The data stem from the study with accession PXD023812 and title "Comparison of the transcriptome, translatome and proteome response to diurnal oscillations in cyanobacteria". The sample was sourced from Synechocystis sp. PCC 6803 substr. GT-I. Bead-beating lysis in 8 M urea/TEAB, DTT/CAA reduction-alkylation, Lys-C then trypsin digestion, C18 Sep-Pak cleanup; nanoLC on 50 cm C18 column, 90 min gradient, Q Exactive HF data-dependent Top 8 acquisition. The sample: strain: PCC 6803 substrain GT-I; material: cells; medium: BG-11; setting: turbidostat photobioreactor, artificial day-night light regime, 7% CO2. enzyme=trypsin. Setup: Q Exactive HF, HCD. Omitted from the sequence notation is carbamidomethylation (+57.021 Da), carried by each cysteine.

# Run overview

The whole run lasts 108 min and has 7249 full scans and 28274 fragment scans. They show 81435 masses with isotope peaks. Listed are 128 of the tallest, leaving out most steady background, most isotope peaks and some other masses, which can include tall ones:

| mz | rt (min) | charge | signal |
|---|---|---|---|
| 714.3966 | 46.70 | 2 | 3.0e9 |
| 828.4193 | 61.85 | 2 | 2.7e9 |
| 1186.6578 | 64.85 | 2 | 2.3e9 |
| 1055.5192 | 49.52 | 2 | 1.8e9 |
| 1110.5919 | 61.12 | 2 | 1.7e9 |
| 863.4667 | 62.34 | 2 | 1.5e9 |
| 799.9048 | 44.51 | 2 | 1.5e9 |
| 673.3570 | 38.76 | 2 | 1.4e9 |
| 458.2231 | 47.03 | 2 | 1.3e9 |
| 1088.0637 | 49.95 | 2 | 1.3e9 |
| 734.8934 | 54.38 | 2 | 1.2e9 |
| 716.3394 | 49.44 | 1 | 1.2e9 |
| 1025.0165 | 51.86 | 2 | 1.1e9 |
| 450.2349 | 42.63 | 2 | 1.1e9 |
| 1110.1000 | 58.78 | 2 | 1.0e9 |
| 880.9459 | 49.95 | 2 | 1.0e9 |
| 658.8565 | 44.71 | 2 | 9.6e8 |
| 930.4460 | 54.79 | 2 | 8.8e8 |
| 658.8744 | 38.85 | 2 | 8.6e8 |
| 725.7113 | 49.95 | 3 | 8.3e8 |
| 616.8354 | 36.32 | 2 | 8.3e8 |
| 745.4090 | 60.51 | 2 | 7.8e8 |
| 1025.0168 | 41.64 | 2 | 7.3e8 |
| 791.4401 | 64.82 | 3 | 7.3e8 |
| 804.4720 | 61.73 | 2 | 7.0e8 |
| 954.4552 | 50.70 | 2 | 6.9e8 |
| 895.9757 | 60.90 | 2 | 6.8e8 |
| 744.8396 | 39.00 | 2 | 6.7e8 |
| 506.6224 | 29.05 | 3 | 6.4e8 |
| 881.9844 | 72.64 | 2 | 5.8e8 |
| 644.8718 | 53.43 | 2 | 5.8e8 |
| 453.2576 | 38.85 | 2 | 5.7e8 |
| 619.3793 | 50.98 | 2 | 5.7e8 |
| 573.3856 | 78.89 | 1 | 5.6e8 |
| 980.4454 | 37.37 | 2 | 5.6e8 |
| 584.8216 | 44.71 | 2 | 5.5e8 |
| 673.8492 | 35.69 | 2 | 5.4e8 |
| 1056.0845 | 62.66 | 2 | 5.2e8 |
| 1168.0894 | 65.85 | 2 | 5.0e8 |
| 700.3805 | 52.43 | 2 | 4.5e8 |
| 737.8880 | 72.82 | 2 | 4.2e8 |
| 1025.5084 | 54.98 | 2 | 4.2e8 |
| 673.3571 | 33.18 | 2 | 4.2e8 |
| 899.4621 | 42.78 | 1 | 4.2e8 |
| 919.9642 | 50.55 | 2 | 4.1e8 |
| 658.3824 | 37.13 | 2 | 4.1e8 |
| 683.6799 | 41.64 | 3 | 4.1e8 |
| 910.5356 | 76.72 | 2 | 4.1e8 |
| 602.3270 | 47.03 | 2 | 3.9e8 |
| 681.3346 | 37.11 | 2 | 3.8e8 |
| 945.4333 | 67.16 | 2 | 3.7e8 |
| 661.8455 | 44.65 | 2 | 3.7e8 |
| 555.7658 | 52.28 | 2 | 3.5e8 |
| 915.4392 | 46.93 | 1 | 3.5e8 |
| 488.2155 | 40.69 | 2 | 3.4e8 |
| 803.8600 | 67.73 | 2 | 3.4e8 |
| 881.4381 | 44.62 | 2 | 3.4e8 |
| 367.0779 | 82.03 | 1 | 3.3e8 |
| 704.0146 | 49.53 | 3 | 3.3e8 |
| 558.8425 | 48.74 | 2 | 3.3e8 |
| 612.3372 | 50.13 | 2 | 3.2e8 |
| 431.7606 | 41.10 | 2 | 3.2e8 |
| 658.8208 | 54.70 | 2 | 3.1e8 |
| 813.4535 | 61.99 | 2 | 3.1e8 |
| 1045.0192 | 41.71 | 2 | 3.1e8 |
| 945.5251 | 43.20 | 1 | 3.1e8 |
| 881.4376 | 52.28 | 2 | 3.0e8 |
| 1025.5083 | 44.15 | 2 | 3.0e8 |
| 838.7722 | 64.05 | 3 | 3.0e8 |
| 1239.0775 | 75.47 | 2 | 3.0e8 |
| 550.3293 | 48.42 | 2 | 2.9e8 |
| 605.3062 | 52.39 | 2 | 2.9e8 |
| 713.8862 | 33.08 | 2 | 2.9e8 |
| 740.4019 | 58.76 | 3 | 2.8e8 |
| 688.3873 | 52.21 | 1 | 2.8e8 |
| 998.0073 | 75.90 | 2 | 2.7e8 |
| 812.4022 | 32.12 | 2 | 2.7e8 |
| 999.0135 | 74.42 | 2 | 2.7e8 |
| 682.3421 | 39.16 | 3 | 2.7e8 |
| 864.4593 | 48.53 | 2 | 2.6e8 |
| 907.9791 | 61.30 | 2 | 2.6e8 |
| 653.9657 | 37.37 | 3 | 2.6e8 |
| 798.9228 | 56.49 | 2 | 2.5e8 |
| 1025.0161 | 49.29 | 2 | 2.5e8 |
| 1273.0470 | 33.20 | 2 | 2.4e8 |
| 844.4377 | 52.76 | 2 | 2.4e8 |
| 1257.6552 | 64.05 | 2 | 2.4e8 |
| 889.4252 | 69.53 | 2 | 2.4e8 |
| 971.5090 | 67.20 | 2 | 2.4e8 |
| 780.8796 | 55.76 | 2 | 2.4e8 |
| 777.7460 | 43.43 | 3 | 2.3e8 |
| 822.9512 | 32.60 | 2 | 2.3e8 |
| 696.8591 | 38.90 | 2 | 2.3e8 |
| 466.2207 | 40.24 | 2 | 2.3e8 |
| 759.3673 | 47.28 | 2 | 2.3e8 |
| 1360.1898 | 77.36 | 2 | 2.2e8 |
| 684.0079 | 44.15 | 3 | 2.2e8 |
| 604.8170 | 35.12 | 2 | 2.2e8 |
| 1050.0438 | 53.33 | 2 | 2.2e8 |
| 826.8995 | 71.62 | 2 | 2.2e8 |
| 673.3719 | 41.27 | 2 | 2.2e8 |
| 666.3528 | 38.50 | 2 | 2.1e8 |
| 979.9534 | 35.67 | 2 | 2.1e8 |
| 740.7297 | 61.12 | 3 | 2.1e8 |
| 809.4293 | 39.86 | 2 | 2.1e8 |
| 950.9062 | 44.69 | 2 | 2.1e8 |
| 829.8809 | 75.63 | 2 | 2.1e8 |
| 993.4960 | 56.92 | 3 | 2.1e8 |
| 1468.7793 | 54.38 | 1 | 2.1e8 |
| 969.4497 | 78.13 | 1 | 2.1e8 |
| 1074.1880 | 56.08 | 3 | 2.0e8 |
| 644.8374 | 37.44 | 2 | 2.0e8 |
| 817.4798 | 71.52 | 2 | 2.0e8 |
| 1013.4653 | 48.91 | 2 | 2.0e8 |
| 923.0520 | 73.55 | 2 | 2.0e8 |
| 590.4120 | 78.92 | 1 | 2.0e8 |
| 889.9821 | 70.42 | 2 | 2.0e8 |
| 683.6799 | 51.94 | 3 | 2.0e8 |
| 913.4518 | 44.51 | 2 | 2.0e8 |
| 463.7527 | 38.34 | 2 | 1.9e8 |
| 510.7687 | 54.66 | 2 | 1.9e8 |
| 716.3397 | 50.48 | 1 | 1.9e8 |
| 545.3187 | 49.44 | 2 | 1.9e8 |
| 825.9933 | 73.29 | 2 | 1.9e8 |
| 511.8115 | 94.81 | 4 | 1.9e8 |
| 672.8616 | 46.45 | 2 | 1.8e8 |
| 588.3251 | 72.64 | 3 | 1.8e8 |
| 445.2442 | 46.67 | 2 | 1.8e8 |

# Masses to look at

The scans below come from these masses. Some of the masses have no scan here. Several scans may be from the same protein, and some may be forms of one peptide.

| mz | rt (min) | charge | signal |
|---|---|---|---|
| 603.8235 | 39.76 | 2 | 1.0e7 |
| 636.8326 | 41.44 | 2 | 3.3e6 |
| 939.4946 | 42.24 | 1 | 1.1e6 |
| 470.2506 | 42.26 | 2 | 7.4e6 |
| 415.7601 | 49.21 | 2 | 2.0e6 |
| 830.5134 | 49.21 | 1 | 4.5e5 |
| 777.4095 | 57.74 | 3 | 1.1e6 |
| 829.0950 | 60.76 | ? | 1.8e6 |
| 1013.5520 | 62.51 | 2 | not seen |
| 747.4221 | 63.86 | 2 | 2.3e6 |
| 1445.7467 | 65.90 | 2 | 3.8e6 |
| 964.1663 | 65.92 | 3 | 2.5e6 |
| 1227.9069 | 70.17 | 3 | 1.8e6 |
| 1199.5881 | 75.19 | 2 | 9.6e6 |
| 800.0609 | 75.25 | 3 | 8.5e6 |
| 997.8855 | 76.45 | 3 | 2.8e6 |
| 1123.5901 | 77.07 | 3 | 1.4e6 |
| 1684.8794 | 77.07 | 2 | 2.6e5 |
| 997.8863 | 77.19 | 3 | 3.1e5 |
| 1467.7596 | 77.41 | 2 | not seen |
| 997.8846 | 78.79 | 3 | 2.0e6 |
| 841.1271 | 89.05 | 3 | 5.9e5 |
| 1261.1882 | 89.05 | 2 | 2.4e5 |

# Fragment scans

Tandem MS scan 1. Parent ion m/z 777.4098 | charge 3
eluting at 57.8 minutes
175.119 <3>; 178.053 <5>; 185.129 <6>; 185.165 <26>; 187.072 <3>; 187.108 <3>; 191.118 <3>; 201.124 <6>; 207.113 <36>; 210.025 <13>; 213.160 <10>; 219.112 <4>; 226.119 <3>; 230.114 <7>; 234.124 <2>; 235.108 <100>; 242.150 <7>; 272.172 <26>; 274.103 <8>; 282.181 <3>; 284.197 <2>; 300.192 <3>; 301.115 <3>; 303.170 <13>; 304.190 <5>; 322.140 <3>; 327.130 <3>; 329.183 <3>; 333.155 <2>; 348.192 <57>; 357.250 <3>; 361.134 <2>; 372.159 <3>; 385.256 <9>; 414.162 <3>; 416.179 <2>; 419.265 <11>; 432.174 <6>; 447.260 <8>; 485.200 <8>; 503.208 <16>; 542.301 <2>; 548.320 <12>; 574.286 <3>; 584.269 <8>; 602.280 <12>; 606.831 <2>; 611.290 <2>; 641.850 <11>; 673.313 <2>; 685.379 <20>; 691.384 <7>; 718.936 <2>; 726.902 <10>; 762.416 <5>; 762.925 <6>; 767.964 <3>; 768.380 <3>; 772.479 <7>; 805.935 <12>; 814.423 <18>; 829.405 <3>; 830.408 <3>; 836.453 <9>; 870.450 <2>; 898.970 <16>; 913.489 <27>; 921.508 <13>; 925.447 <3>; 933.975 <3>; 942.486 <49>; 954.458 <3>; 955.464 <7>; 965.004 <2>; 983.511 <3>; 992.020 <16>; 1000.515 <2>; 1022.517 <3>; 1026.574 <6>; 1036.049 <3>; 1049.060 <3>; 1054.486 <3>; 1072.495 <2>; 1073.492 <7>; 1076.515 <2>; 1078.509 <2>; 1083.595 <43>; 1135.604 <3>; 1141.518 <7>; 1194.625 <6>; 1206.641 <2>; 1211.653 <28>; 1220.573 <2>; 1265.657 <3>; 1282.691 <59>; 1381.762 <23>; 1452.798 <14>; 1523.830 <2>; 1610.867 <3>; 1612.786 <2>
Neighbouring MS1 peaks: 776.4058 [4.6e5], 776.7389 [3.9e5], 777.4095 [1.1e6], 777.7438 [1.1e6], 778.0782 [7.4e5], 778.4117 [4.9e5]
Labelled peaks: 175.119 (y1) | 185.129 (int AL) | 185.165 (int LV-CO) | 187.072 (int GE) | 187.108 (int VS) | 207.113 (a2) | 213.160 (int LV) | 230.114 (int SAA) | 235.108 (b2) | 242.150 (int AAV) | 272.172 (y2) | 274.103 (int SGE) | 282.181 (int LVS-H2O) | 284.197 (int ALV) | 300.192 (int LVS) | 329.183 (int SAAV) | 348.192 (b3) | 361.134 (int SGES) | 385.256 (y3) | 419.265 (a4) | 447.260 (b4) | 542.301 (y9 2+) | 548.320 (y4) | 641.850 (y11 2+) | 685.379 (y5) | 691.384 (y12 2+) | 726.902 (y13 2+) | 762.416 (y14 2+) | 805.935 (y15 2+) | 814.423 (y6) | 870.450 (y16 2+) | 898.970 (y17 2+) | 913.489 (y7) | 933.975 (y18-NH3 2+) | 942.486 (y18 2+) | 983.511 (y19-NH3 2+) | 992.020 (y19 2+) | 1026.574 (y8) | 1083.595 (y9) | 1194.625 (y10-NH3) | 1211.653 (y10) | 1265.657 (y11-NH3) | 1282.691 (y11) | 1381.762 (y12) | 1452.798 (y13) | 1523.830 (y14) | 1610.867 (y15)
Top hit: YALVSGESAAVAQGIVEHYLPR
Certainty: very strong, 99%
Runners-up: n/a
From: Glycine--tRNA ligase beta subunit (glyS, Q55690)

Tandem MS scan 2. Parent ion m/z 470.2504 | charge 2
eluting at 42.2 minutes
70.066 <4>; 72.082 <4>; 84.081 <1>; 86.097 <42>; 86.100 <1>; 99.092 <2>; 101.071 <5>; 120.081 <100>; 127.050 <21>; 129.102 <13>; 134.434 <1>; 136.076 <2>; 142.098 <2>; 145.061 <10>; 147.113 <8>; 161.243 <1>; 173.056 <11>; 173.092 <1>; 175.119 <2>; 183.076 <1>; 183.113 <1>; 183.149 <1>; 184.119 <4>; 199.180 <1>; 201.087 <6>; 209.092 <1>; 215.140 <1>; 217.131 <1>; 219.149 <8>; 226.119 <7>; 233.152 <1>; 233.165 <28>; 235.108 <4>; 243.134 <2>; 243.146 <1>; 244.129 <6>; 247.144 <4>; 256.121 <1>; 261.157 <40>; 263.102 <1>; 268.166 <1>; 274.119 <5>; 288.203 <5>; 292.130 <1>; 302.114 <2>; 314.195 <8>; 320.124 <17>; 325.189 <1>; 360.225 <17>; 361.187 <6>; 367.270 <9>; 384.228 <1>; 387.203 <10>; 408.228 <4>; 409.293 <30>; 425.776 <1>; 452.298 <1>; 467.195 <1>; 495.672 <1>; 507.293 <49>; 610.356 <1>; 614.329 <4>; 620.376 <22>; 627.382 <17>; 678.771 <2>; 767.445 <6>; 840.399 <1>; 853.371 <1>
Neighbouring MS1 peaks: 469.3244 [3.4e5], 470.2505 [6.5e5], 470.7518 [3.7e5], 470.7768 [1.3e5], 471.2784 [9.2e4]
Labelled peaks: 72.082 (immonium V) | 84.081 (immonium K-NH3) | 86.097 (immonium L/I) | 120.081 (immonium F) | 129.102 (y1-H2O) | 145.061 (a2) | 147.113 (y1) | 173.056 (b2) | 219.149 (int FV-CO) | 235.108 (int DF-CO) | 243.146 (y2-H2O) | 244.129 (y2-NH3) | 247.144 (int FV) | 261.157 (y2) | 263.102 (int DF) | 292.130 (a3) | 302.114 (b3-H2O) | 320.124 (b3) | 360.225 (y3) | 361.187 (int FVN) | 384.228 (y6 2+) | 408.228 (int FIF) | 507.293 (y4) | 620.376 (y5) | 767.445 (y6)
Top hit: GDFIFVNK
Certainty: very strong, 99%
Runners-up: n/a
From: Glycine--tRNA ligase beta subunit (glyS, Q55690)

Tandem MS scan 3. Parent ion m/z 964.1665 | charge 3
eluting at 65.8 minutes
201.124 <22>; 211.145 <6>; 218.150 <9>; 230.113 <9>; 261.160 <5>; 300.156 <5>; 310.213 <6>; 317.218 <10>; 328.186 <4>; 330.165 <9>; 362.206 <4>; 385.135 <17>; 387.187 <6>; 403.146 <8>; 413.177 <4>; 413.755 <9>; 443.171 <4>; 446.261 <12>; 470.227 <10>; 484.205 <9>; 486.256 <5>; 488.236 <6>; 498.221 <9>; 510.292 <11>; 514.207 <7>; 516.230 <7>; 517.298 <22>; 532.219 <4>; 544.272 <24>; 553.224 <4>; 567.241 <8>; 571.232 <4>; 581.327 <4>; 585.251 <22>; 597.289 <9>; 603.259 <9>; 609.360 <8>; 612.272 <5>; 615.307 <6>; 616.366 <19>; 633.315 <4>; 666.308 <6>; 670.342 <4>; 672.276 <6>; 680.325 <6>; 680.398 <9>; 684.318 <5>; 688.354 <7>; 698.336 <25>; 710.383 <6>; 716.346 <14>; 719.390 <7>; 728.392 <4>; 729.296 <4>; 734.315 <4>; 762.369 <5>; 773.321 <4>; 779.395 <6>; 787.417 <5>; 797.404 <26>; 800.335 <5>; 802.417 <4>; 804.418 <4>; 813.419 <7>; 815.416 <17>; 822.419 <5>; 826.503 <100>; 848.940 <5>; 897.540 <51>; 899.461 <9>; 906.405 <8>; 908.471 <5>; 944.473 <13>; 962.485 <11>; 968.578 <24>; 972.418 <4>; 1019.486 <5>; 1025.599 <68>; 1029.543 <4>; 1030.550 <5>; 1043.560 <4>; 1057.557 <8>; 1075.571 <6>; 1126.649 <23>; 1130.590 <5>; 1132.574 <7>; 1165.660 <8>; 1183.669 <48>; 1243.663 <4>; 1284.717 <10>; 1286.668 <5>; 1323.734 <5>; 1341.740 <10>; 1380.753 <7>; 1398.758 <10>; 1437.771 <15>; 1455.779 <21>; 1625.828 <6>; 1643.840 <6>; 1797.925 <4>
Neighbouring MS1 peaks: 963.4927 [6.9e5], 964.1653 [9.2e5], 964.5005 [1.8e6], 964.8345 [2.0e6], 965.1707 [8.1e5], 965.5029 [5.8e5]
Labelled peaks: 201.124 (b2) | 211.145 (int PI) | 218.150 (y2) | 230.113 (int TAG) | 261.160 (int FI) | 300.156 (int LEG) | 310.213 (int PIV) | 317.218 (y3) | 328.186 (int DLV) | 330.165 (b3) | 362.206 (int FIT) | 387.187 (b4) | 403.146 (int EGTD) | 413.755 (y8 2+) | 446.261 (y4) | 470.227 (b5-H2O) | 488.236 (b5) | 510.292 (int PIVAE) | 517.298 (y5) | 585.251 (b6-H2O) | 603.259 (b6) | 609.360 (int PIVAEV) | 616.366 (y6) | 688.354 (a7) | 698.336 (b7-H2O) | 716.346 (b7) | 719.390 (y17-H2O 2+) | 728.392 (y17 2+) | 787.417 (a8) | 797.404 (b8-H2O) | 813.419 (y19-H2O 2+) | 815.416 (b8) | 822.419 (y19 2+) | 826.503 (y8) | 848.940 (y20-H2O 2+) | 897.540 (y9) | 899.461 (y21-H2O 2+) | 908.471 (y21 2+) | 944.473 (b9-H2O) | 962.485 (b9) | 968.578 (y10) | 1025.599 (y11) | 1029.543 (y23-H2O 2+) | 1057.557 (b10-H2O) | 1075.571 (b10) | 1126.649 (y12) | 1165.660 (y13-H2O) | 1183.669 (y13) | 1243.663 (y27-H2O 2+) | 1284.717 (y14) | 1286.668 (b13-H2O) | 1323.734 (y15-H2O) | 1341.740 (y15) | 1380.753 (y16-H2O) | 1398.758 (y16) | 1437.771 (y17-H2O) | 1455.779 (y17) | 1625.828 (y19-H2O) | 1643.840 (y19) | 1797.925 (y21-H2O)
Top hit: SLEGTDLVFITAGMGGGTGTGAAPIVAEVAK
Certainty: very strong, 99%
Runners-up: n/a
From: Cell division protein FtsZ (ftsZ, P73456)

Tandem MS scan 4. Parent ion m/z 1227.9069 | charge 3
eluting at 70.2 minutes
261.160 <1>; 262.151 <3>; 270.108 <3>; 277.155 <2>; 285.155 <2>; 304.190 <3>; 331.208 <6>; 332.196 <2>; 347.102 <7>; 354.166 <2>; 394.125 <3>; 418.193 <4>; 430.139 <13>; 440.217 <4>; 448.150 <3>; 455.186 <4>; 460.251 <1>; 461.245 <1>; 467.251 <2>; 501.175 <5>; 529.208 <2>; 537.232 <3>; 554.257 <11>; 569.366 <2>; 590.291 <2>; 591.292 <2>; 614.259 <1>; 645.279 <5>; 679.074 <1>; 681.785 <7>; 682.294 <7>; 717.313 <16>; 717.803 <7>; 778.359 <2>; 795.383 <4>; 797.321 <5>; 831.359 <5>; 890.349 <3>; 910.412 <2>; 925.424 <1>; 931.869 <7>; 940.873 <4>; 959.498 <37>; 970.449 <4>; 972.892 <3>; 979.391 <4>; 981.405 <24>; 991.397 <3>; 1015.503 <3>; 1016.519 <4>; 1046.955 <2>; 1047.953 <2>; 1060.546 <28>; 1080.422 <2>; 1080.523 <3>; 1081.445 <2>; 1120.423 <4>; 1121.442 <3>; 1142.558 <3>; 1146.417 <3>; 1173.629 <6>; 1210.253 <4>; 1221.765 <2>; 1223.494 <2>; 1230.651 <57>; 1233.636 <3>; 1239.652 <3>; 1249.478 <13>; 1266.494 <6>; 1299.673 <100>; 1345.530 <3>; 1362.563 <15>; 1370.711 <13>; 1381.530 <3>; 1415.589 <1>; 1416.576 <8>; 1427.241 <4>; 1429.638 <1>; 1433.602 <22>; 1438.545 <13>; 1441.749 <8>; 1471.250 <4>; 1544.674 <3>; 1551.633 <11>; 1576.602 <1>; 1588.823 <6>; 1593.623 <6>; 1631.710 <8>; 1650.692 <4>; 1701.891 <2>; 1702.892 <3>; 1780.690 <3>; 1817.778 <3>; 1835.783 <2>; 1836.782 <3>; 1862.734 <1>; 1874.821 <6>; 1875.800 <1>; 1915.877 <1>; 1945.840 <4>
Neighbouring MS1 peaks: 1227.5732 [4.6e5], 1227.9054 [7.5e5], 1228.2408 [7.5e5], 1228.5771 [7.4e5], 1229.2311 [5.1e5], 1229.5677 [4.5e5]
Labelled peaks: 262.151 (y2) | 461.245 (y4) | 569.366 (b5) | 590.291 (y5) | 591.292 (y5 iso1) | 979.391 (y8) | 1080.422 (y9) | 1239.652 (b11) | 1249.478 (y11-NH3) | 1266.494 (y11) | 1381.530 (y12) | 1438.545 (y13) | 1551.633 (y14) | 1650.692 (y15) | 1817.778 (y17-H2O) | 1835.783 (y17) | 1836.782 (y17 iso1)
Top hit: LQTLLQDEQGIDYDLVNAVLGN(+0.98)GETNCDEAQSR at M+2
Certainty: moderate, 65%
Runners-up: n/a
From: Glycine--tRNA ligase beta subunit (glyS, Q55690), if the peptide is right

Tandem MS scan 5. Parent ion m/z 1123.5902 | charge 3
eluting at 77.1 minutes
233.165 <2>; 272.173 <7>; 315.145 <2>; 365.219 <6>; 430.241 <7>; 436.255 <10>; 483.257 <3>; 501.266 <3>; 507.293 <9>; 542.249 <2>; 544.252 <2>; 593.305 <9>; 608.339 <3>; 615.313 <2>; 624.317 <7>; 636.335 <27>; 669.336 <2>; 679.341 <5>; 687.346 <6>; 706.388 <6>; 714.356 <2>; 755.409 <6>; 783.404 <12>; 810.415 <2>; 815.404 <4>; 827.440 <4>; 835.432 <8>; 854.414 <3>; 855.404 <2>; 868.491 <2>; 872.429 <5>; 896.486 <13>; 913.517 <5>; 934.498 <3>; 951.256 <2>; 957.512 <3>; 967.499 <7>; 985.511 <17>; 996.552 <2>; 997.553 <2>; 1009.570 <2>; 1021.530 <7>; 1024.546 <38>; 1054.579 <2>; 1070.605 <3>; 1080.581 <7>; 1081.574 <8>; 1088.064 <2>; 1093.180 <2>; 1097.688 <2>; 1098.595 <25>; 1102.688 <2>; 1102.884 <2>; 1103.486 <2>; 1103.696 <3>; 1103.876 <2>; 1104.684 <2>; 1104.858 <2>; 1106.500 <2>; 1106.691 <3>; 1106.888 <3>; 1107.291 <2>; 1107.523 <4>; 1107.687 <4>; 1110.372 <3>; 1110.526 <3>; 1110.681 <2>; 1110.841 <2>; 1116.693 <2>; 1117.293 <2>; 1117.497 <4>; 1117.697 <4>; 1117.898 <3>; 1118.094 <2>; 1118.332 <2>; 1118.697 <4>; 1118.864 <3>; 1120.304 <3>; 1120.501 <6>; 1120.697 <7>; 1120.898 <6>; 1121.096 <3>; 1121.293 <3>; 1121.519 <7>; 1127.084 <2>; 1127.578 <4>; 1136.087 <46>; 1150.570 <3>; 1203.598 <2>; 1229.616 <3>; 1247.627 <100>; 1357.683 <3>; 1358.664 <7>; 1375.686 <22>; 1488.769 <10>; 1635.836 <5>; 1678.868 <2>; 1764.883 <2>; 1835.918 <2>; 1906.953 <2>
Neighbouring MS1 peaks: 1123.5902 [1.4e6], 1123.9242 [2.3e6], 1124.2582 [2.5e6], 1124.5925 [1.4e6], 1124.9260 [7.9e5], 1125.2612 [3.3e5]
Labelled peaks: 272.173 (y2) | 315.145 (int QW) | 365.219 (int IPPG) | 430.241 (y4) | 436.255 (int PPGLA) | 483.257 (b5-H2O) | 501.266 (b5) | 507.293 (int PPGLAA) | 542.249 (int PESVE) | 544.252 (int TQWQ) | 593.305 (y5) | 615.313 (y11-H2O 2+) | 624.317 (y11 2+) | 669.336 (b6-H2O) | 679.341 (y12-H2O 2+) | 687.346 (b6) | 706.388 (y6) | 815.404 (b7) | 835.432 (y7) | 854.414 (b8-H2O) | 855.404 (b8-NH3) | 872.429 (b8) | 934.498 (y8) | 957.512 (a9) | 967.499 (b9-H2O) | 985.511 (b9) | 1021.530 (y9) | 1070.605 (a10) | 1080.581 (b10-H2O) | 1081.574 (b10-NH3) | 1098.595 (b10) | 1127.084 (y21-H2O 2+) | 1127.578 (y21-NH3 2+) | 1136.087 (y21 2+) | 1150.570 (y10) | 1229.616 (y11-H2O) | 1247.627 (y11) | 1357.683 (y12-H2O) | 1358.664 (y12-NH3) | 1375.686 (y12) | 1488.769 (y13) | 1635.836 (y14) | 1764.883 (y15) | 1835.918 (y16) | 1906.953 (y17)
Top hit: SAITQWQGLIPPGLAAEFLQPESVEIYGTPR
Certainty: very strong, 99%
Runners-up: n/a
From: Glycine--tRNA ligase beta subunit (glyS, Q55690)

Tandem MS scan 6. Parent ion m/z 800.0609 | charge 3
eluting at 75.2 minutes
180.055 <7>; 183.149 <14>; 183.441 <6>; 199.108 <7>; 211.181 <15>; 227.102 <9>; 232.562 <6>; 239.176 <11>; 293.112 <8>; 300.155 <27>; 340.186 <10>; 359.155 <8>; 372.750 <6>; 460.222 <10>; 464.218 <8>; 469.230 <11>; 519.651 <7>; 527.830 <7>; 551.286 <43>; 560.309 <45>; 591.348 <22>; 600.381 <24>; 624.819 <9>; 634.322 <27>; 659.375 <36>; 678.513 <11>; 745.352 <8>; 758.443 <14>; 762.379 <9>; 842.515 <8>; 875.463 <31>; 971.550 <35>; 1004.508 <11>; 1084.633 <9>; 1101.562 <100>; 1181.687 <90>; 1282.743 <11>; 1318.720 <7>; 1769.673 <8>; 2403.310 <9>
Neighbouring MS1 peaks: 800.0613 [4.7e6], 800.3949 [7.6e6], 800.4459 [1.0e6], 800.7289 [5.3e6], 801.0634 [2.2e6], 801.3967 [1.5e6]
Labelled peaks: 300.155 (b3) | 340.186 (int PEL) | 460.222 (int VTQM) | 464.218 (y4) | 551.286 (y10 2+) | 624.819 (y11 2+) | 634.322 (y6) | 745.352 (y7-NH3) | 762.379 (y7) | 875.463 (y8) | 1004.508 (y9) | 1101.562 (y10)
Top hit: ADLVTQMVYEFPELQGIMGEK
Certainty: strong, 90%
Runners-up: n/a
From: Glycine--tRNA ligase beta subunit (glyS, Q55690)

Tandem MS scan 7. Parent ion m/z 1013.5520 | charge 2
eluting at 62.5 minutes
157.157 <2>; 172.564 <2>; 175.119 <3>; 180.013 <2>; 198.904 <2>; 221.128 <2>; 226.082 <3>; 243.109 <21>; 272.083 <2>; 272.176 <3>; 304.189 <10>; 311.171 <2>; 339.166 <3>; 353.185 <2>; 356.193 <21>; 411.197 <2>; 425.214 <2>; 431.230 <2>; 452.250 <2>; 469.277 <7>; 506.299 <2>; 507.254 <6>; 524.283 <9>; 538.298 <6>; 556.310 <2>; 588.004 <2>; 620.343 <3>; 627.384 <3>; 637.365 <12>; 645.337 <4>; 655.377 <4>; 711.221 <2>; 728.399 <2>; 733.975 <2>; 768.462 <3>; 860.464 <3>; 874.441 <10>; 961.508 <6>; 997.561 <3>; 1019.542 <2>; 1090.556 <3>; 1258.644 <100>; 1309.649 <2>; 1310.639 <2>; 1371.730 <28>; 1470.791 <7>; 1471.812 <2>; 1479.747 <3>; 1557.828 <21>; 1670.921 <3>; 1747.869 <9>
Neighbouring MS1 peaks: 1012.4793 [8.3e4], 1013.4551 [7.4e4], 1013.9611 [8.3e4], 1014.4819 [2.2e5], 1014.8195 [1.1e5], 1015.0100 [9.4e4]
Labelled peaks: 175.119 (y1) | 226.082 (b2-NH3) | 243.109 (b2) | 339.166 (b3-NH3) | 356.193 (b3) | 452.250 (b4-NH3) | 469.277 (b4) | 538.298 (b5-H2O) | 556.310 (b5) | 627.384 (a6) | 637.365 (b6-H2O) | 655.377 (b6) | 768.462 (b7) | 860.464 (y7) | 961.508 (y8) | 1090.556 (y9) | 1258.644 (y11) | 1371.730 (y12) | 1470.791 (y13) | 1557.828 (y14) | 1670.921 (y15)
Top hit: NQLLSVIPAETPLQEAFR
Certainty: very strong, 99%
Runners-up: n/a
From: Cell division protein FtsZ (ftsZ, P73456)

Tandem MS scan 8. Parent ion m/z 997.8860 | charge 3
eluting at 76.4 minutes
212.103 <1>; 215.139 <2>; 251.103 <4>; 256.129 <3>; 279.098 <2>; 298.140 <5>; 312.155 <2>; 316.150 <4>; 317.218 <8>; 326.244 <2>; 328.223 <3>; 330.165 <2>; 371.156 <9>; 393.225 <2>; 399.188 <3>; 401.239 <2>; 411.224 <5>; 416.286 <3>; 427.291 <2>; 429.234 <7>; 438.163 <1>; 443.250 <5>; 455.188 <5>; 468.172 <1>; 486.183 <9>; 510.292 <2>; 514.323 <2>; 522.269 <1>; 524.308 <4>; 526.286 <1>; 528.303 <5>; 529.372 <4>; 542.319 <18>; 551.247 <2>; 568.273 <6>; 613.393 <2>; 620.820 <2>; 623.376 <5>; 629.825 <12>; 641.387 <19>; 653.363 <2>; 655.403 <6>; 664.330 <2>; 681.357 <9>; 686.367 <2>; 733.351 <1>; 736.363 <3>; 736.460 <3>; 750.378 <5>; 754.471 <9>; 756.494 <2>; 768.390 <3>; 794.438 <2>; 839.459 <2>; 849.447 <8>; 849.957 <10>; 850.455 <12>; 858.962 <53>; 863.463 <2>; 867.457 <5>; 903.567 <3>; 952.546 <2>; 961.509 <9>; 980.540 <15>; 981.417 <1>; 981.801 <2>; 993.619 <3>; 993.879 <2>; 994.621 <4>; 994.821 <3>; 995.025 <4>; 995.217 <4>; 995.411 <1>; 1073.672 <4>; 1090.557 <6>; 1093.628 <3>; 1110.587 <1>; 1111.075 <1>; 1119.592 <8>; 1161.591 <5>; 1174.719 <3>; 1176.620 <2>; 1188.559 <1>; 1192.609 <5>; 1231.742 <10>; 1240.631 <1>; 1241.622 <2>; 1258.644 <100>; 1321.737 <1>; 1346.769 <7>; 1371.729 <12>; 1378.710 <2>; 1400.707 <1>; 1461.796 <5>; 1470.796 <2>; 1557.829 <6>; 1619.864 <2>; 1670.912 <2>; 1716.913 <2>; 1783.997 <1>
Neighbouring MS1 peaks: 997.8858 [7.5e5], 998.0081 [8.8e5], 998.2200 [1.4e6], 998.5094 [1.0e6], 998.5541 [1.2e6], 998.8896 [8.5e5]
Labelled peaks: 212.103 (int PN) | 215.139 (int TL) | 298.140 (b3-H2O) | 312.155 (int DTL-H2O) | 316.150 (b3) | 326.244 (int LIV) | 328.223 (int TLI) | 330.165 (int DTL) | 393.225 (y3) | 399.188 (int PAET) | 401.239 (a4) | 411.224 (b4-H2O) | 427.291 (int TLIV) | 429.234 (b4) | 443.250 (int DTLI) | 455.188 (int PNN(+0.98)Q) | 514.323 (a5) | 522.269 (y4) | 524.308 (b5-H2O) | 542.319 (b5) | 568.273 (int PNN(+0.98)QL) | 613.393 (a6) | 620.820 (y11-H2O 2+) | 623.376 (b6-H2O) | 629.825 (y11 2+) | 641.387 (b6) | 681.357 (int PNN(+0.98)QLL) | 686.367 (y12 2+) | 736.460 (b7-H2O) | 754.471 (b7) | 961.509 (y8) | 1090.557 (y9) | 1110.587 (y20-H2O 2+) | 1111.075 (y20-NH3 2+) | 1119.592 (y20 2+) | 1161.591 (y10) | 1240.631 (y11-H2O) | 1241.622 (y11-NH3) | 1258.644 (y11) | 1321.737 (b12) | 1371.729 (y12) | 1470.796 (y13) | 1557.829 (y14) | 1670.912 (y15) | 1783.997 (y16)
Top hit: VDTLIVIPNN(+0.98)QLLSVIPAETPLQEAFR
Certainty: weak, 45%
Runners-up: VDTLIVIPN(+0.98)NQLLSVIPAETPLQEAFR (weak, 40%); VDTLIVIPNNQ(+0.98)LLSVIPAETPLQEAFR (very weak, 10%)
From: Cell division protein FtsZ (ftsZ, P73456)

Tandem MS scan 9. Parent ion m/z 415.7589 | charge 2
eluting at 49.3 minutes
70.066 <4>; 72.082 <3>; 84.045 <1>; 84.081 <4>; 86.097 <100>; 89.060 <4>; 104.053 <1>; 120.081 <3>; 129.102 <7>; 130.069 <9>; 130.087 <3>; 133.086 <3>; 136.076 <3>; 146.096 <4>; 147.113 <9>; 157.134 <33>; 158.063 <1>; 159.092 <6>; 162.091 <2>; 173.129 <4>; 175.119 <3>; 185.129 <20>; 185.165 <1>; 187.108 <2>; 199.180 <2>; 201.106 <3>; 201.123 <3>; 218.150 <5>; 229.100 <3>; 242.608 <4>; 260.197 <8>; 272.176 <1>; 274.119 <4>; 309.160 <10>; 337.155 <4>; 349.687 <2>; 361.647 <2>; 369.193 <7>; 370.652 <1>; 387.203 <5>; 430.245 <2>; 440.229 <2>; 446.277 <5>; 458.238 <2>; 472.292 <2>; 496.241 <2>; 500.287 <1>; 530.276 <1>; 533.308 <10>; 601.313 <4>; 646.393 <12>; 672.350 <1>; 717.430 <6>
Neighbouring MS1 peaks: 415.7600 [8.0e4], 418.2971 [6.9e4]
Labelled peaks: 84.081 (immonium K-NH3) | 86.097 (immonium L/I) | 129.102 (y1-H2O) | 130.087 (y1-NH3) | 147.113 (y1) | 157.134 (a2) | 159.092 (immonium W) | 173.129 (int LS-CO) | 185.129 (b2) | 201.123 (int LS) | 260.197 (y2) | 274.119 (int SW) | 369.193 (int LSW-H2O) | 387.203 (int LSW) | 446.277 (y3) | 458.238 (int ALSW) | 500.287 (int LSWL) | 533.308 (y4) | 646.393 (y5) | 717.430 (y6)
Top hit: LALSWLK
Certainty: very strong, 99%
Runners-up: n/a
From: Glycine--tRNA ligase beta subunit (glyS, Q55690)

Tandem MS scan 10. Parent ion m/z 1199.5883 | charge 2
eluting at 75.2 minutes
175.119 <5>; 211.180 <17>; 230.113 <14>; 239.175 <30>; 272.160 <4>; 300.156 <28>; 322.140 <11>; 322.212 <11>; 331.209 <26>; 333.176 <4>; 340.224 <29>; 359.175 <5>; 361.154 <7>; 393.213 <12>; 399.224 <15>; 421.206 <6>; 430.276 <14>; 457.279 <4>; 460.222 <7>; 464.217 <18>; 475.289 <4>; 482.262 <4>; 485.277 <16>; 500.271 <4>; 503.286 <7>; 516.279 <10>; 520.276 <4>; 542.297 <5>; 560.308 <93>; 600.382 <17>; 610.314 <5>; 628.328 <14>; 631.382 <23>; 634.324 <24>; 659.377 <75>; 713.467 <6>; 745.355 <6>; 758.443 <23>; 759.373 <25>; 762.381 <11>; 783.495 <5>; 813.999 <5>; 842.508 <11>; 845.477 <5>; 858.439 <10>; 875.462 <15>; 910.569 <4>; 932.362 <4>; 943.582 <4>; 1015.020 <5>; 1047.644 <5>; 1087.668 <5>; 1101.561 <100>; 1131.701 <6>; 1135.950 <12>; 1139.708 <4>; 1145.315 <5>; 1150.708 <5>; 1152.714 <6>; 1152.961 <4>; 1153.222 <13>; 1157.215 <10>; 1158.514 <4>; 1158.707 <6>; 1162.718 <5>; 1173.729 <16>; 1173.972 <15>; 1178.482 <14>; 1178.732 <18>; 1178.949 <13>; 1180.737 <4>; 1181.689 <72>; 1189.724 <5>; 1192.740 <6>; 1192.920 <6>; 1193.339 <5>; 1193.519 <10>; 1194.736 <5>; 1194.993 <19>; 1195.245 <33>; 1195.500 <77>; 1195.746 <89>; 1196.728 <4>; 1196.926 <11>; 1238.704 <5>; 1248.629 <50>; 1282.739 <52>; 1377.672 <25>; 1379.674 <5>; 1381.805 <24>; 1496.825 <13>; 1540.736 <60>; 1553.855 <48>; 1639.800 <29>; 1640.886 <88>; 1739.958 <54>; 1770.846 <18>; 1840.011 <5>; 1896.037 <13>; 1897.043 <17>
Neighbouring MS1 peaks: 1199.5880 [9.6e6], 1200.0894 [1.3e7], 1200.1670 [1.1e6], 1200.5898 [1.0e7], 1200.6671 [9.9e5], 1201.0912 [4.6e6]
The same neutral mass as scan 6, in a different charge state and at about the same time. Shared peaks include scan 6's b3, y4, y6, y7, y8 and y10.
Labelled peaks: 272.160 (a3) | 300.156 (b3) | 333.176 (y3) | 359.175 (int QMV) | 361.154 (int TQM) | 399.224 (b4) | 460.222 (int VTQM) | 464.217 (y4) | 482.262 (b5-H2O) | 500.271 (b5) | 610.314 (b6-H2O) | 628.328 (b6) | 634.324 (y6) | 745.355 (y7-NH3) | 759.373 (b7) | 762.381 (y7) | 858.439 (b8) | 875.462 (y8) | 1101.561 (y10) | 1248.629 (y11) | 1377.672 (y12) | 1540.736 (y13) | 1639.800 (y14) | 1770.846 (y15)
Top hit: ADLVTQMVYEFPELQGIMGEK
Certainty: very strong, 99%
Runners-up: n/a
From: Glycine--tRNA ligase beta subunit (glyS, Q55690)

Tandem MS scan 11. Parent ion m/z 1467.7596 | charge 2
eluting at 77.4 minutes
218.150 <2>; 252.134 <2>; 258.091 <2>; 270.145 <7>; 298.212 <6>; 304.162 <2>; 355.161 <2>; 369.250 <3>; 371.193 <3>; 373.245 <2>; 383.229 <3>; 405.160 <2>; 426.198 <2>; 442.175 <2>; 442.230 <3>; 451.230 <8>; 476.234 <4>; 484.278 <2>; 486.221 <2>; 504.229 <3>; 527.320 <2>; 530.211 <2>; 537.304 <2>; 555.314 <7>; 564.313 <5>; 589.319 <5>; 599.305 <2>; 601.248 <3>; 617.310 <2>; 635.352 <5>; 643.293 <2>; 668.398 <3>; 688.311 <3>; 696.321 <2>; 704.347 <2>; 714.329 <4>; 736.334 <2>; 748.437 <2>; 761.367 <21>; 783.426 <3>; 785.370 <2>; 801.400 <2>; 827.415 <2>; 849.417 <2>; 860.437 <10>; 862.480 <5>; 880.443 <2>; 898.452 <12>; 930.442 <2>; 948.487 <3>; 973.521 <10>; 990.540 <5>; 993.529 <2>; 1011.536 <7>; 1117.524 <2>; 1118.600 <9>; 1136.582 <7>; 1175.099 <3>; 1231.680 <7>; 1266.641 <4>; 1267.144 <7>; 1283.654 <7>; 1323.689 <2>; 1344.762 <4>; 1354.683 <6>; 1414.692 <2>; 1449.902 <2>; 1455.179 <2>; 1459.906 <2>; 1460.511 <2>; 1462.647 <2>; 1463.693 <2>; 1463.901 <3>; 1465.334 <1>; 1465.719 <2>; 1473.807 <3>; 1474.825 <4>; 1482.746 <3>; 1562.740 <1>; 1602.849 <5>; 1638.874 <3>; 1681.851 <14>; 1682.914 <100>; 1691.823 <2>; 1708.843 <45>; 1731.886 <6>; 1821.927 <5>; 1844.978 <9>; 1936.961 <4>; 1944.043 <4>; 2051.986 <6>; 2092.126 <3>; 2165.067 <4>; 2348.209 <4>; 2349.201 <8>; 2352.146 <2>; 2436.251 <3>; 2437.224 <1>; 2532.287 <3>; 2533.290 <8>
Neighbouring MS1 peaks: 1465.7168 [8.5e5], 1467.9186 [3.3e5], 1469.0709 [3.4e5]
Labelled peaks: 270.145 (b3-H2O) | 298.212 (int LAI) | 304.162 (y2) | 383.229 (b4-H2O) | 405.160 (int PCF) | 442.175 (int PSPC) | 451.230 (y3) | 484.278 (int ELLQ) | 504.229 (int PCFV) | 564.313 (y4) | 617.310 (int PCFVL) | 635.352 (y5) | 688.311 (int PSPCFV) | 748.437 (y6) | 862.480 (y7) | 973.521 (y8-NH3) | 990.540 (y8) | 1118.600 (y9) | 1231.680 (y10) | 1266.641 (y21 2+) | 1267.144 (y21 2+ iso1) | 1344.762 (y11) | 1473.807 (y12) | 1602.849 (y13) | 1731.886 (y14) | 1844.978 (y15) | 1944.043 (y16) | 2348.209 (y19) | 2349.201 (y19 iso1) | 2532.287 (y21) | 2533.290 (y21 iso1)
Top hit: LSSLPSPCFVLEEELLQQNLAIFER at M+2
Certainty: very strong, 99%
Runners-up: n/a
From: Carboxyaminopropylagmatine decarboxylase (sll0873, P73562)

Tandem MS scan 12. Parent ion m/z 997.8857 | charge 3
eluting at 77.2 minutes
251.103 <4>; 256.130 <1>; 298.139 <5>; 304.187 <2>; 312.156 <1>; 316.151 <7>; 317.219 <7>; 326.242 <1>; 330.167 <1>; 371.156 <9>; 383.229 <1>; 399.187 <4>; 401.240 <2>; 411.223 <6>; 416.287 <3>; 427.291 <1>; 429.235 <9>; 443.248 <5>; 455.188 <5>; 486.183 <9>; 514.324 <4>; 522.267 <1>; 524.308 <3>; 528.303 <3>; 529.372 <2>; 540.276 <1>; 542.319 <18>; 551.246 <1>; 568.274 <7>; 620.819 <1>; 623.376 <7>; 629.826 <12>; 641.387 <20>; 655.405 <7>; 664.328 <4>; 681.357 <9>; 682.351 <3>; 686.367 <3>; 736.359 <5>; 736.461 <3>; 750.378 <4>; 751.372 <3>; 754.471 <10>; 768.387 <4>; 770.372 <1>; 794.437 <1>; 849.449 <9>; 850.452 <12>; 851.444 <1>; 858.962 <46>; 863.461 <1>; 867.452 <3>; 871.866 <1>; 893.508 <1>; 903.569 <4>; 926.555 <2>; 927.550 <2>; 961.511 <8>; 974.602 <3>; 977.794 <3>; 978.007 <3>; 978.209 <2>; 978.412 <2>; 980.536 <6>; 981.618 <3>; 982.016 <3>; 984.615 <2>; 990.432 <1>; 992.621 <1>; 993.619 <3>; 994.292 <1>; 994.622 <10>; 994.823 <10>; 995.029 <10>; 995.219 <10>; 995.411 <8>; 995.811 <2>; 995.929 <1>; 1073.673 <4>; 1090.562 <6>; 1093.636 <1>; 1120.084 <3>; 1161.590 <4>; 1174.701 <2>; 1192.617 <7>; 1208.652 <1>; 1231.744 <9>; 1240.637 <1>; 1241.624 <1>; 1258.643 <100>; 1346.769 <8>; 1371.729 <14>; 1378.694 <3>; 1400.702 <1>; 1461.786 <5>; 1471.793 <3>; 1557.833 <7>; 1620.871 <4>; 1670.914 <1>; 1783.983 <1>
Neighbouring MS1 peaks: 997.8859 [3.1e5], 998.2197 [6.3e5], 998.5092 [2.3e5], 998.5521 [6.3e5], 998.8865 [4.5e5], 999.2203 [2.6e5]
Labelled peaks: 298.139 (b3-H2O) | 312.156 (int DTL-H2O) | 316.151 (b3) | 326.242 (int LIV) | 330.167 (int DTL) | 399.187 (int PAET) | 401.240 (a4) | 411.223 (b4-H2O) | 427.291 (int TLIV) | 429.235 (b4) | 443.248 (int DTLI) | 455.188 (int PNN(+0.98)Q) | 514.324 (a5) | 522.267 (y4) | 524.308 (b5-H2O) | 542.319 (b5) | 568.274 (int PNN(+0.98)QL) | 620.819 (y11-H2O 2+) | 623.376 (b6-H2O) | 629.826 (y11 2+) | 641.387 (b6) | 681.357 (int PNN(+0.98)QLL) | 686.367 (y12 2+) | 736.461 (b7-H2O) | 754.471 (b7) | 961.511 (y8) | 1090.562 (y9) | 1161.590 (y10) | 1208.652 (b11) | 1240.637 (y11-H2O) | 1241.624 (y11-NH3) | 1258.643 (y11) | 1371.729 (y12) | 1557.833 (y14) | 1670.914 (y15) | 1783.983 (y16)
Top hit: VDTLIVIPNN(+0.98)QLLSVIPAETPLQEAFR
Certainty: weak, 40%
Runners-up: VDTLIVIPN(+0.98)NQLLSVIPAETPLQEAFR (very weak, 35%); VDTLIVIPNNQ(+0.98)LLSVIPAETPLQEAFR (very weak, 10%)
From: Cell division protein FtsZ (ftsZ, P73456)

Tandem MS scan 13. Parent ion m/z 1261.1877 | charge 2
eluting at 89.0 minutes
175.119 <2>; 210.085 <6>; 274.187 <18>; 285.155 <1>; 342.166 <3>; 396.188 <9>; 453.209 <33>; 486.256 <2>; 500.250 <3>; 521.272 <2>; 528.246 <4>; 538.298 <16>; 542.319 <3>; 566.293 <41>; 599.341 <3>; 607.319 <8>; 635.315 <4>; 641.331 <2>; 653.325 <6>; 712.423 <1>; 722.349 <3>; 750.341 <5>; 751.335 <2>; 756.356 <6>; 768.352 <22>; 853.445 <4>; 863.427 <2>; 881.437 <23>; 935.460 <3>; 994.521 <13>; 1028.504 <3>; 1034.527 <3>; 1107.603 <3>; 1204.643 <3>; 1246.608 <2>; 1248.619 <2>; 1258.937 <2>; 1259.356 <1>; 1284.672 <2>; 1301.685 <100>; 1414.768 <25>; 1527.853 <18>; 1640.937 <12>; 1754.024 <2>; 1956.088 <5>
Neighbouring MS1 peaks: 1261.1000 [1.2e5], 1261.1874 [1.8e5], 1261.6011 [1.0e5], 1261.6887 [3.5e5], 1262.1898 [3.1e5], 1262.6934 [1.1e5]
Labelled peaks: 175.119 (y1) | 274.187 (y2) | 285.155 (int GVQ) | 396.188 (b4) | 453.209 (b5) | 538.298 (a6) | 566.293 (b6) | 607.319 (y5) | 635.315 (b7-H2O) | 653.325 (b7) | 722.349 (y6) | 750.341 (b8-H2O) | 768.352 (b8) | 853.445 (a9) | 863.427 (b9-H2O) | 881.437 (b9) | 935.460 (y8) | 994.521 (b10) | 1034.527 (y9) | 1107.603 (b11) | 1204.643 (y11) | 1301.685 (y12) | 1414.768 (y13) | 1527.853 (y14) | 1640.937 (y15) | 1754.024 (y16) | 1956.088 (y18)
Top hit: (-17.03)-QGVQGISDIIIIPGLVNVDFADVR
Certainty: very strong, 99%
Runners-up: n/a
From: Cell division protein FtsZ (ftsZ, P73456)

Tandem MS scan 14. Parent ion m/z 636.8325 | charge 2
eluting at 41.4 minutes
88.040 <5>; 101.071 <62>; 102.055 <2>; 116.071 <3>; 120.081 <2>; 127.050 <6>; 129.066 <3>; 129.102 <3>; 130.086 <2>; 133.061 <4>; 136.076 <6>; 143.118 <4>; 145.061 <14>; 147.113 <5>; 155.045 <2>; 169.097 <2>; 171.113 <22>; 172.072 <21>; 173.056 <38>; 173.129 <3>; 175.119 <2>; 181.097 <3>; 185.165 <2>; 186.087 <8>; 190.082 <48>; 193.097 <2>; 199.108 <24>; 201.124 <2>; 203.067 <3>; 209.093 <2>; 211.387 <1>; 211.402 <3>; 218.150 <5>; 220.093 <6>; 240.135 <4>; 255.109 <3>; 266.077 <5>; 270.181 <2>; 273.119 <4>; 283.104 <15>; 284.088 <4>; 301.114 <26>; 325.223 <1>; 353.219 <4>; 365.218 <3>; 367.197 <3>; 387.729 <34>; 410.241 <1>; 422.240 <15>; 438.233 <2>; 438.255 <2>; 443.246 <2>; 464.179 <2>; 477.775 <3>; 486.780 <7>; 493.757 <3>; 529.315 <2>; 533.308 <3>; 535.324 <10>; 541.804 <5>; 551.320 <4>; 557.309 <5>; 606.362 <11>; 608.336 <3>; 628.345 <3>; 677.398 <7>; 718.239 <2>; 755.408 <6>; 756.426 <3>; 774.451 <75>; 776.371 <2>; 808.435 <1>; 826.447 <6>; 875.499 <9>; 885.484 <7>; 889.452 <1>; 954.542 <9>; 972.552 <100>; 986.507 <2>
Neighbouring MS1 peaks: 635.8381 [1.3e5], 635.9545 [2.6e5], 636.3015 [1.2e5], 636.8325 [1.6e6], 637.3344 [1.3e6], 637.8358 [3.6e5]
Labelled peaks: 88.040 (a1) | 101.071 (immonium Q) | 120.081 (immonium F) | 129.102 (y1-H2O) | 130.086 (y1-NH3) | 143.118 (int LG-CO) | 145.061 (a2) | 147.113 (y1) | 155.045 (b2-H2O) | 169.097 (int PA) | 171.113 (int LG) | 173.056 (b2) | 181.097 (int PT-H2O) | 186.087 (int GQ) | 199.108 (int PT) | 201.124 (y2-NH3) | 218.150 (y2) | 240.135 (int PAA) | 273.119 (a3) | 283.104 (b3-H2O) | 284.088 (b3-NH3) | 301.114 (b3) | 353.219 (int PAAL) | 365.218 (y3) | 367.197 (int PTPA) | 387.729 (y8 2+) | 410.241 (int PAALG) | 422.240 (y4) | 438.233 (int PTPAA) | 438.255 (y9 2+) | 477.775 (y10-H2O 2+) | 486.780 (y10 2+) | 535.324 (y5) | 541.804 (y11-H2O 2+) | 551.320 (int PTPAAL) | 557.309 (int PAALGF) | 606.362 (y6) | 677.398 (y7) | 774.451 (y8) | 875.499 (y9) | 954.542 (y10-H2O) | 972.552 (y10)
Top hit: DGQPTPAALGFAK
Certainty: very strong, 99%
Runners-up: n/a
From: Glycine--tRNA ligase beta subunit (glyS, Q55690)

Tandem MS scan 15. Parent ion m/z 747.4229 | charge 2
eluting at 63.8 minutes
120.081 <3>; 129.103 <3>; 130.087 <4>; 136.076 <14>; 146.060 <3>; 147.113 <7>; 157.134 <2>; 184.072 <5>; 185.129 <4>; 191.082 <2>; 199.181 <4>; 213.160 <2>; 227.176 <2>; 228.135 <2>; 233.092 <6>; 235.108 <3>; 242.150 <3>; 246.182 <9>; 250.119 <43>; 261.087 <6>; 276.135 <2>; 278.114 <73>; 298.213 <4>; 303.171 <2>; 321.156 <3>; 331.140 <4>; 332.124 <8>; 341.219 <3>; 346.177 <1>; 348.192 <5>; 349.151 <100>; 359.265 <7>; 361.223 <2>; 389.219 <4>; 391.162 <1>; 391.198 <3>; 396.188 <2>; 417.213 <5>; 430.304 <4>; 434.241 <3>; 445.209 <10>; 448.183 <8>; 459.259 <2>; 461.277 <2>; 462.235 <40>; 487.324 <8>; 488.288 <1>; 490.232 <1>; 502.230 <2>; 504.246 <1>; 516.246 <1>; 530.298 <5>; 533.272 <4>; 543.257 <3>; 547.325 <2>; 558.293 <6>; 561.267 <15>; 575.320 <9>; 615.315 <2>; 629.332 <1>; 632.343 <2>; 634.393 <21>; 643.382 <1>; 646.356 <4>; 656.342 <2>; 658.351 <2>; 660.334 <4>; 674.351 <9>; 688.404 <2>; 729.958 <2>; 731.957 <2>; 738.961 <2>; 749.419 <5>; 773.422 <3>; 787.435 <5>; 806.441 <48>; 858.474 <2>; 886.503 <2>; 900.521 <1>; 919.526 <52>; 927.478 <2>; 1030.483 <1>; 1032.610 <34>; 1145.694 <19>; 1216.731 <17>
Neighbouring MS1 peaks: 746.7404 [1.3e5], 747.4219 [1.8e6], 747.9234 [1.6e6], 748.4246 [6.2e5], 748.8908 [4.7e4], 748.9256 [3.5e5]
Labelled peaks: 120.081 (immonium F) | 129.103 (y1-H2O) | 130.087 (y1-NH3) | 136.076 (immonium Y) | 147.113 (y1) | 157.134 (int AL-CO) | 185.129 (int AL) | 199.181 (int LI-CO) | 213.160 (int IV) | 227.176 (int LI) | 235.108 (int YA) | 242.150 (int GAI) | 246.182 (y2) | 250.119 (a2) | 261.087 (b2-NH3) | 276.135 (int FGA) | 278.114 (b2) | 298.213 (int ALI) | 321.156 (a3) | 331.140 (b3-H2O) | 332.124 (b3-NH3) | 341.219 (int GAIV) | 348.192 (int YAL) | 349.151 (b3) | 359.265 (y3) | 389.219 (int FGAI) | 391.162 (int DFGA) | 430.304 (y4) | 434.241 (a4) | 445.209 (b4-NH3) | 461.277 (int YALI) | 462.235 (b4) | 487.324 (y5) | 547.325 (a5) | 558.293 (b5-NH3) | 575.320 (b5) | 634.393 (y6) | 688.404 (b6) | 749.419 (y7) | 806.441 (y8) | 919.526 (y9) | 1032.610 (y10) | 1145.694 (y11) | 1216.731 (y12)
Top hit: NYALILGDFGAIVK
Certainty: very strong, 99%
Runners-up: n/a
From: Glycine--tRNA ligase beta subunit (glyS, Q55690)

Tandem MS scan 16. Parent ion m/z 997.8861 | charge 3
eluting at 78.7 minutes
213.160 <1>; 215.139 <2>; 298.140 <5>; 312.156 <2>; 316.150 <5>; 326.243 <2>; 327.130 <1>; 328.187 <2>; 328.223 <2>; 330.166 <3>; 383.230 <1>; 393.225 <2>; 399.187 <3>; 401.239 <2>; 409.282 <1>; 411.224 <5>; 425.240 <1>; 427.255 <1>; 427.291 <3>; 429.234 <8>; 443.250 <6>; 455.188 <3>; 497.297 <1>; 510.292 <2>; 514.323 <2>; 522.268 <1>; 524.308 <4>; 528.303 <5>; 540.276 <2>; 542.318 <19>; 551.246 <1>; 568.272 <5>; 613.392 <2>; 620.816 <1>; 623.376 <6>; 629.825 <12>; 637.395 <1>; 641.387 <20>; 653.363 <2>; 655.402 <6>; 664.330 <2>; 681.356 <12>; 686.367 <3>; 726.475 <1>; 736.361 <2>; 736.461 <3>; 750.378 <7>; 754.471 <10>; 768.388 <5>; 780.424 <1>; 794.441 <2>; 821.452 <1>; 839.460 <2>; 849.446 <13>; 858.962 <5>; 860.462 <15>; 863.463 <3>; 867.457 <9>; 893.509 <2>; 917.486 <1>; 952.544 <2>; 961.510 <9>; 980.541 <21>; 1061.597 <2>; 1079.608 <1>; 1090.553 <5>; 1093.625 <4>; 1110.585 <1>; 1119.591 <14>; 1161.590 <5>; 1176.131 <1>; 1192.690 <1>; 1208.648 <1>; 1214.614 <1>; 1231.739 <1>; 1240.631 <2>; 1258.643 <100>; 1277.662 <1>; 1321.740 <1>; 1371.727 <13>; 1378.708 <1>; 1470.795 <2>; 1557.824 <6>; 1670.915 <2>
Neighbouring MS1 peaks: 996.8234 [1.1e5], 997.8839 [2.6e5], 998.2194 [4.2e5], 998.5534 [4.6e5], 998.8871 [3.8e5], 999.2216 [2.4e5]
Compared with scan 7, the neutral mass is about 965.55 Da heavier. Recurring here: scan 7's y7, y8, y9, y11, y12, y13, y14 and y15. Moved by the same mass: that scan's b2 to 1208.648 (b11 here), b3 to 1321.740 (b12 here).
Labelled peaks: 213.160 (int IV) | 215.139 (int TL) | 298.140 (b3-H2O) | 312.156 (int DTL-H2O) | 316.150 (b3) | 326.243 (int LIV) | 328.223 (int TLI) | 330.166 (int DTL) | 393.225 (y3) | 399.187 (int PAET) | 401.239 (a4) | 411.224 (b4-H2O) | 427.291 (int TLIV) | 429.234 (b4) | 443.250 (int DTLI) | 455.188 (int PNNQ(+0.98)) | 514.323 (a5) | 522.268 (y4) | 524.308 (b5-H2O) | 542.318 (b5) | 568.272 (int PNNQ(+0.98)L) | 613.392 (a6) | 620.816 (y11-H2O 2+) | 623.376 (b6-H2O) | 629.825 (y11 2+) | 641.387 (b6) | 681.356 (int PNNQ(+0.98)LL) | 686.367 (y12 2+) | 726.475 (a7) | 736.461 (b7-H2O) | 754.471 (b7) | 860.462 (y7) | 961.510 (y8) | 1061.597 (b10-H2O) | 1079.608 (b10) | 1090.553 (y9) | 1110.585 (y20-H2O 2+) | 1119.591 (y20 2+) | 1161.590 (y10) | 1176.131 (y21 2+) | 1208.648 (b11) | 1240.631 (y11-H2O) | 1258.643 (y11) | 1321.740 (b12) | 1371.727 (y12) | 1470.795 (y13) | 1557.824 (y14) | 1670.915 (y15)
Top hit: VDTLIVIPNNQ(+0.98)LLSVIPAETPLQEAFR
Certainty: moderate, 75%
Runners-up: VDTLIVIPNN(+0.98)QLLSVIPAETPLQEAFR (very weak, 10%); VDTLIVIPN(+0.98)NQLLSVIPAETPLQEAFR (very weak, 10%)
From: Cell division protein FtsZ (ftsZ, P73456)

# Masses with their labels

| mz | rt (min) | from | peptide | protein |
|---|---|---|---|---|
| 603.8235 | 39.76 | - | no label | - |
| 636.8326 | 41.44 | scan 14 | DGQPTPAALGFAK | glyS |
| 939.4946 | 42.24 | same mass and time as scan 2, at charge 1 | GDFIFVNK | glyS |
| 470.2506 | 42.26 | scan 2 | GDFIFVNK | glyS |
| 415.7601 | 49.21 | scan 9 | LALSWLK | glyS |
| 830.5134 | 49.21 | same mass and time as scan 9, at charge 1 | LALSWLK | glyS |
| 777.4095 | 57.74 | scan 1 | YALVSGESAAVAQGIVEHYLPR | glyS |
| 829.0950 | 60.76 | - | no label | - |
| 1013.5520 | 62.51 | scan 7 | NQLLSVIPAETPLQEAFR | ftsZ |
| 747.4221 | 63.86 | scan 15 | NYALILGDFGAIVK | glyS |
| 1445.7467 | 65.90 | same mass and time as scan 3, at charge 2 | SLEGTDLVFITAGMGGGTGTGAAPIVAEVAK | ftsZ |
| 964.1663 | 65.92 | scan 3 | SLEGTDLVFITAGMGGGTGTGAAPIVAEVAK | ftsZ |
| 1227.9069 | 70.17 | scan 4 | LQTLLQDEQGIDYDLVNAVLGN(+0.98)GETNCDEAQSR at M+2 (uncertain) | glyS, if the peptide is right |
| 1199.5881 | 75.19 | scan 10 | ADLVTQMVYEFPELQGIMGEK | glyS |
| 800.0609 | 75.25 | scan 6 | ADLVTQMVYEFPELQGIMGEK | glyS |
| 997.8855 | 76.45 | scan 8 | VDTLIVIPNN(+0.98)QLLSVIPAETPLQEAFR (site uncertain) | ftsZ |
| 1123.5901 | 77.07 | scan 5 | SAITQWQGLIPPGLAAEFLQPESVEIYGTPR | glyS |
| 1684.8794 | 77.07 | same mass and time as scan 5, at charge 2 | SAITQWQGLIPPGLAAEFLQPESVEIYGTPR | glyS |
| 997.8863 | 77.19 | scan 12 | VDTLIVIPNN(+0.98)QLLSVIPAETPLQEAFR (uncertain) | ftsZ |
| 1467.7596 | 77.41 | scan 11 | LSSLPSPCFVLEEELLQQNLAIFER at M+2 | sll0873 |
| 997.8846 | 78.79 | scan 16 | VDTLIVIPNNQ(+0.98)LLSVIPAETPLQEAFR (site uncertain) | ftsZ |
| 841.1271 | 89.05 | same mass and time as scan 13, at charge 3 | (-17.03)-QGVQGISDIIIIPGLVNVDFADVR | ftsZ |
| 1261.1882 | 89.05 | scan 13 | (-17.03)-QGVQGISDIIIIPGLVNVDFADVR | ftsZ |

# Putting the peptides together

- Scans 1, 2, 5, 6, 9, 10, 14 and 15: 7 peptides of Glycine--tRNA ligase beta subunit (glyS, Q55690). These scans cover residues 22-52, 83-95, 112-119, 133-139, 400-442 and 707-720 of its 722 residues. Scan 4 may belong here too.
- Scans 3, 7, 8, 12, 13 and 16: 4 peptides of Cell division protein FtsZ (ftsZ, P73456). These scans cover residues 147-177, 213-239 and 247-270 of its 430 residues.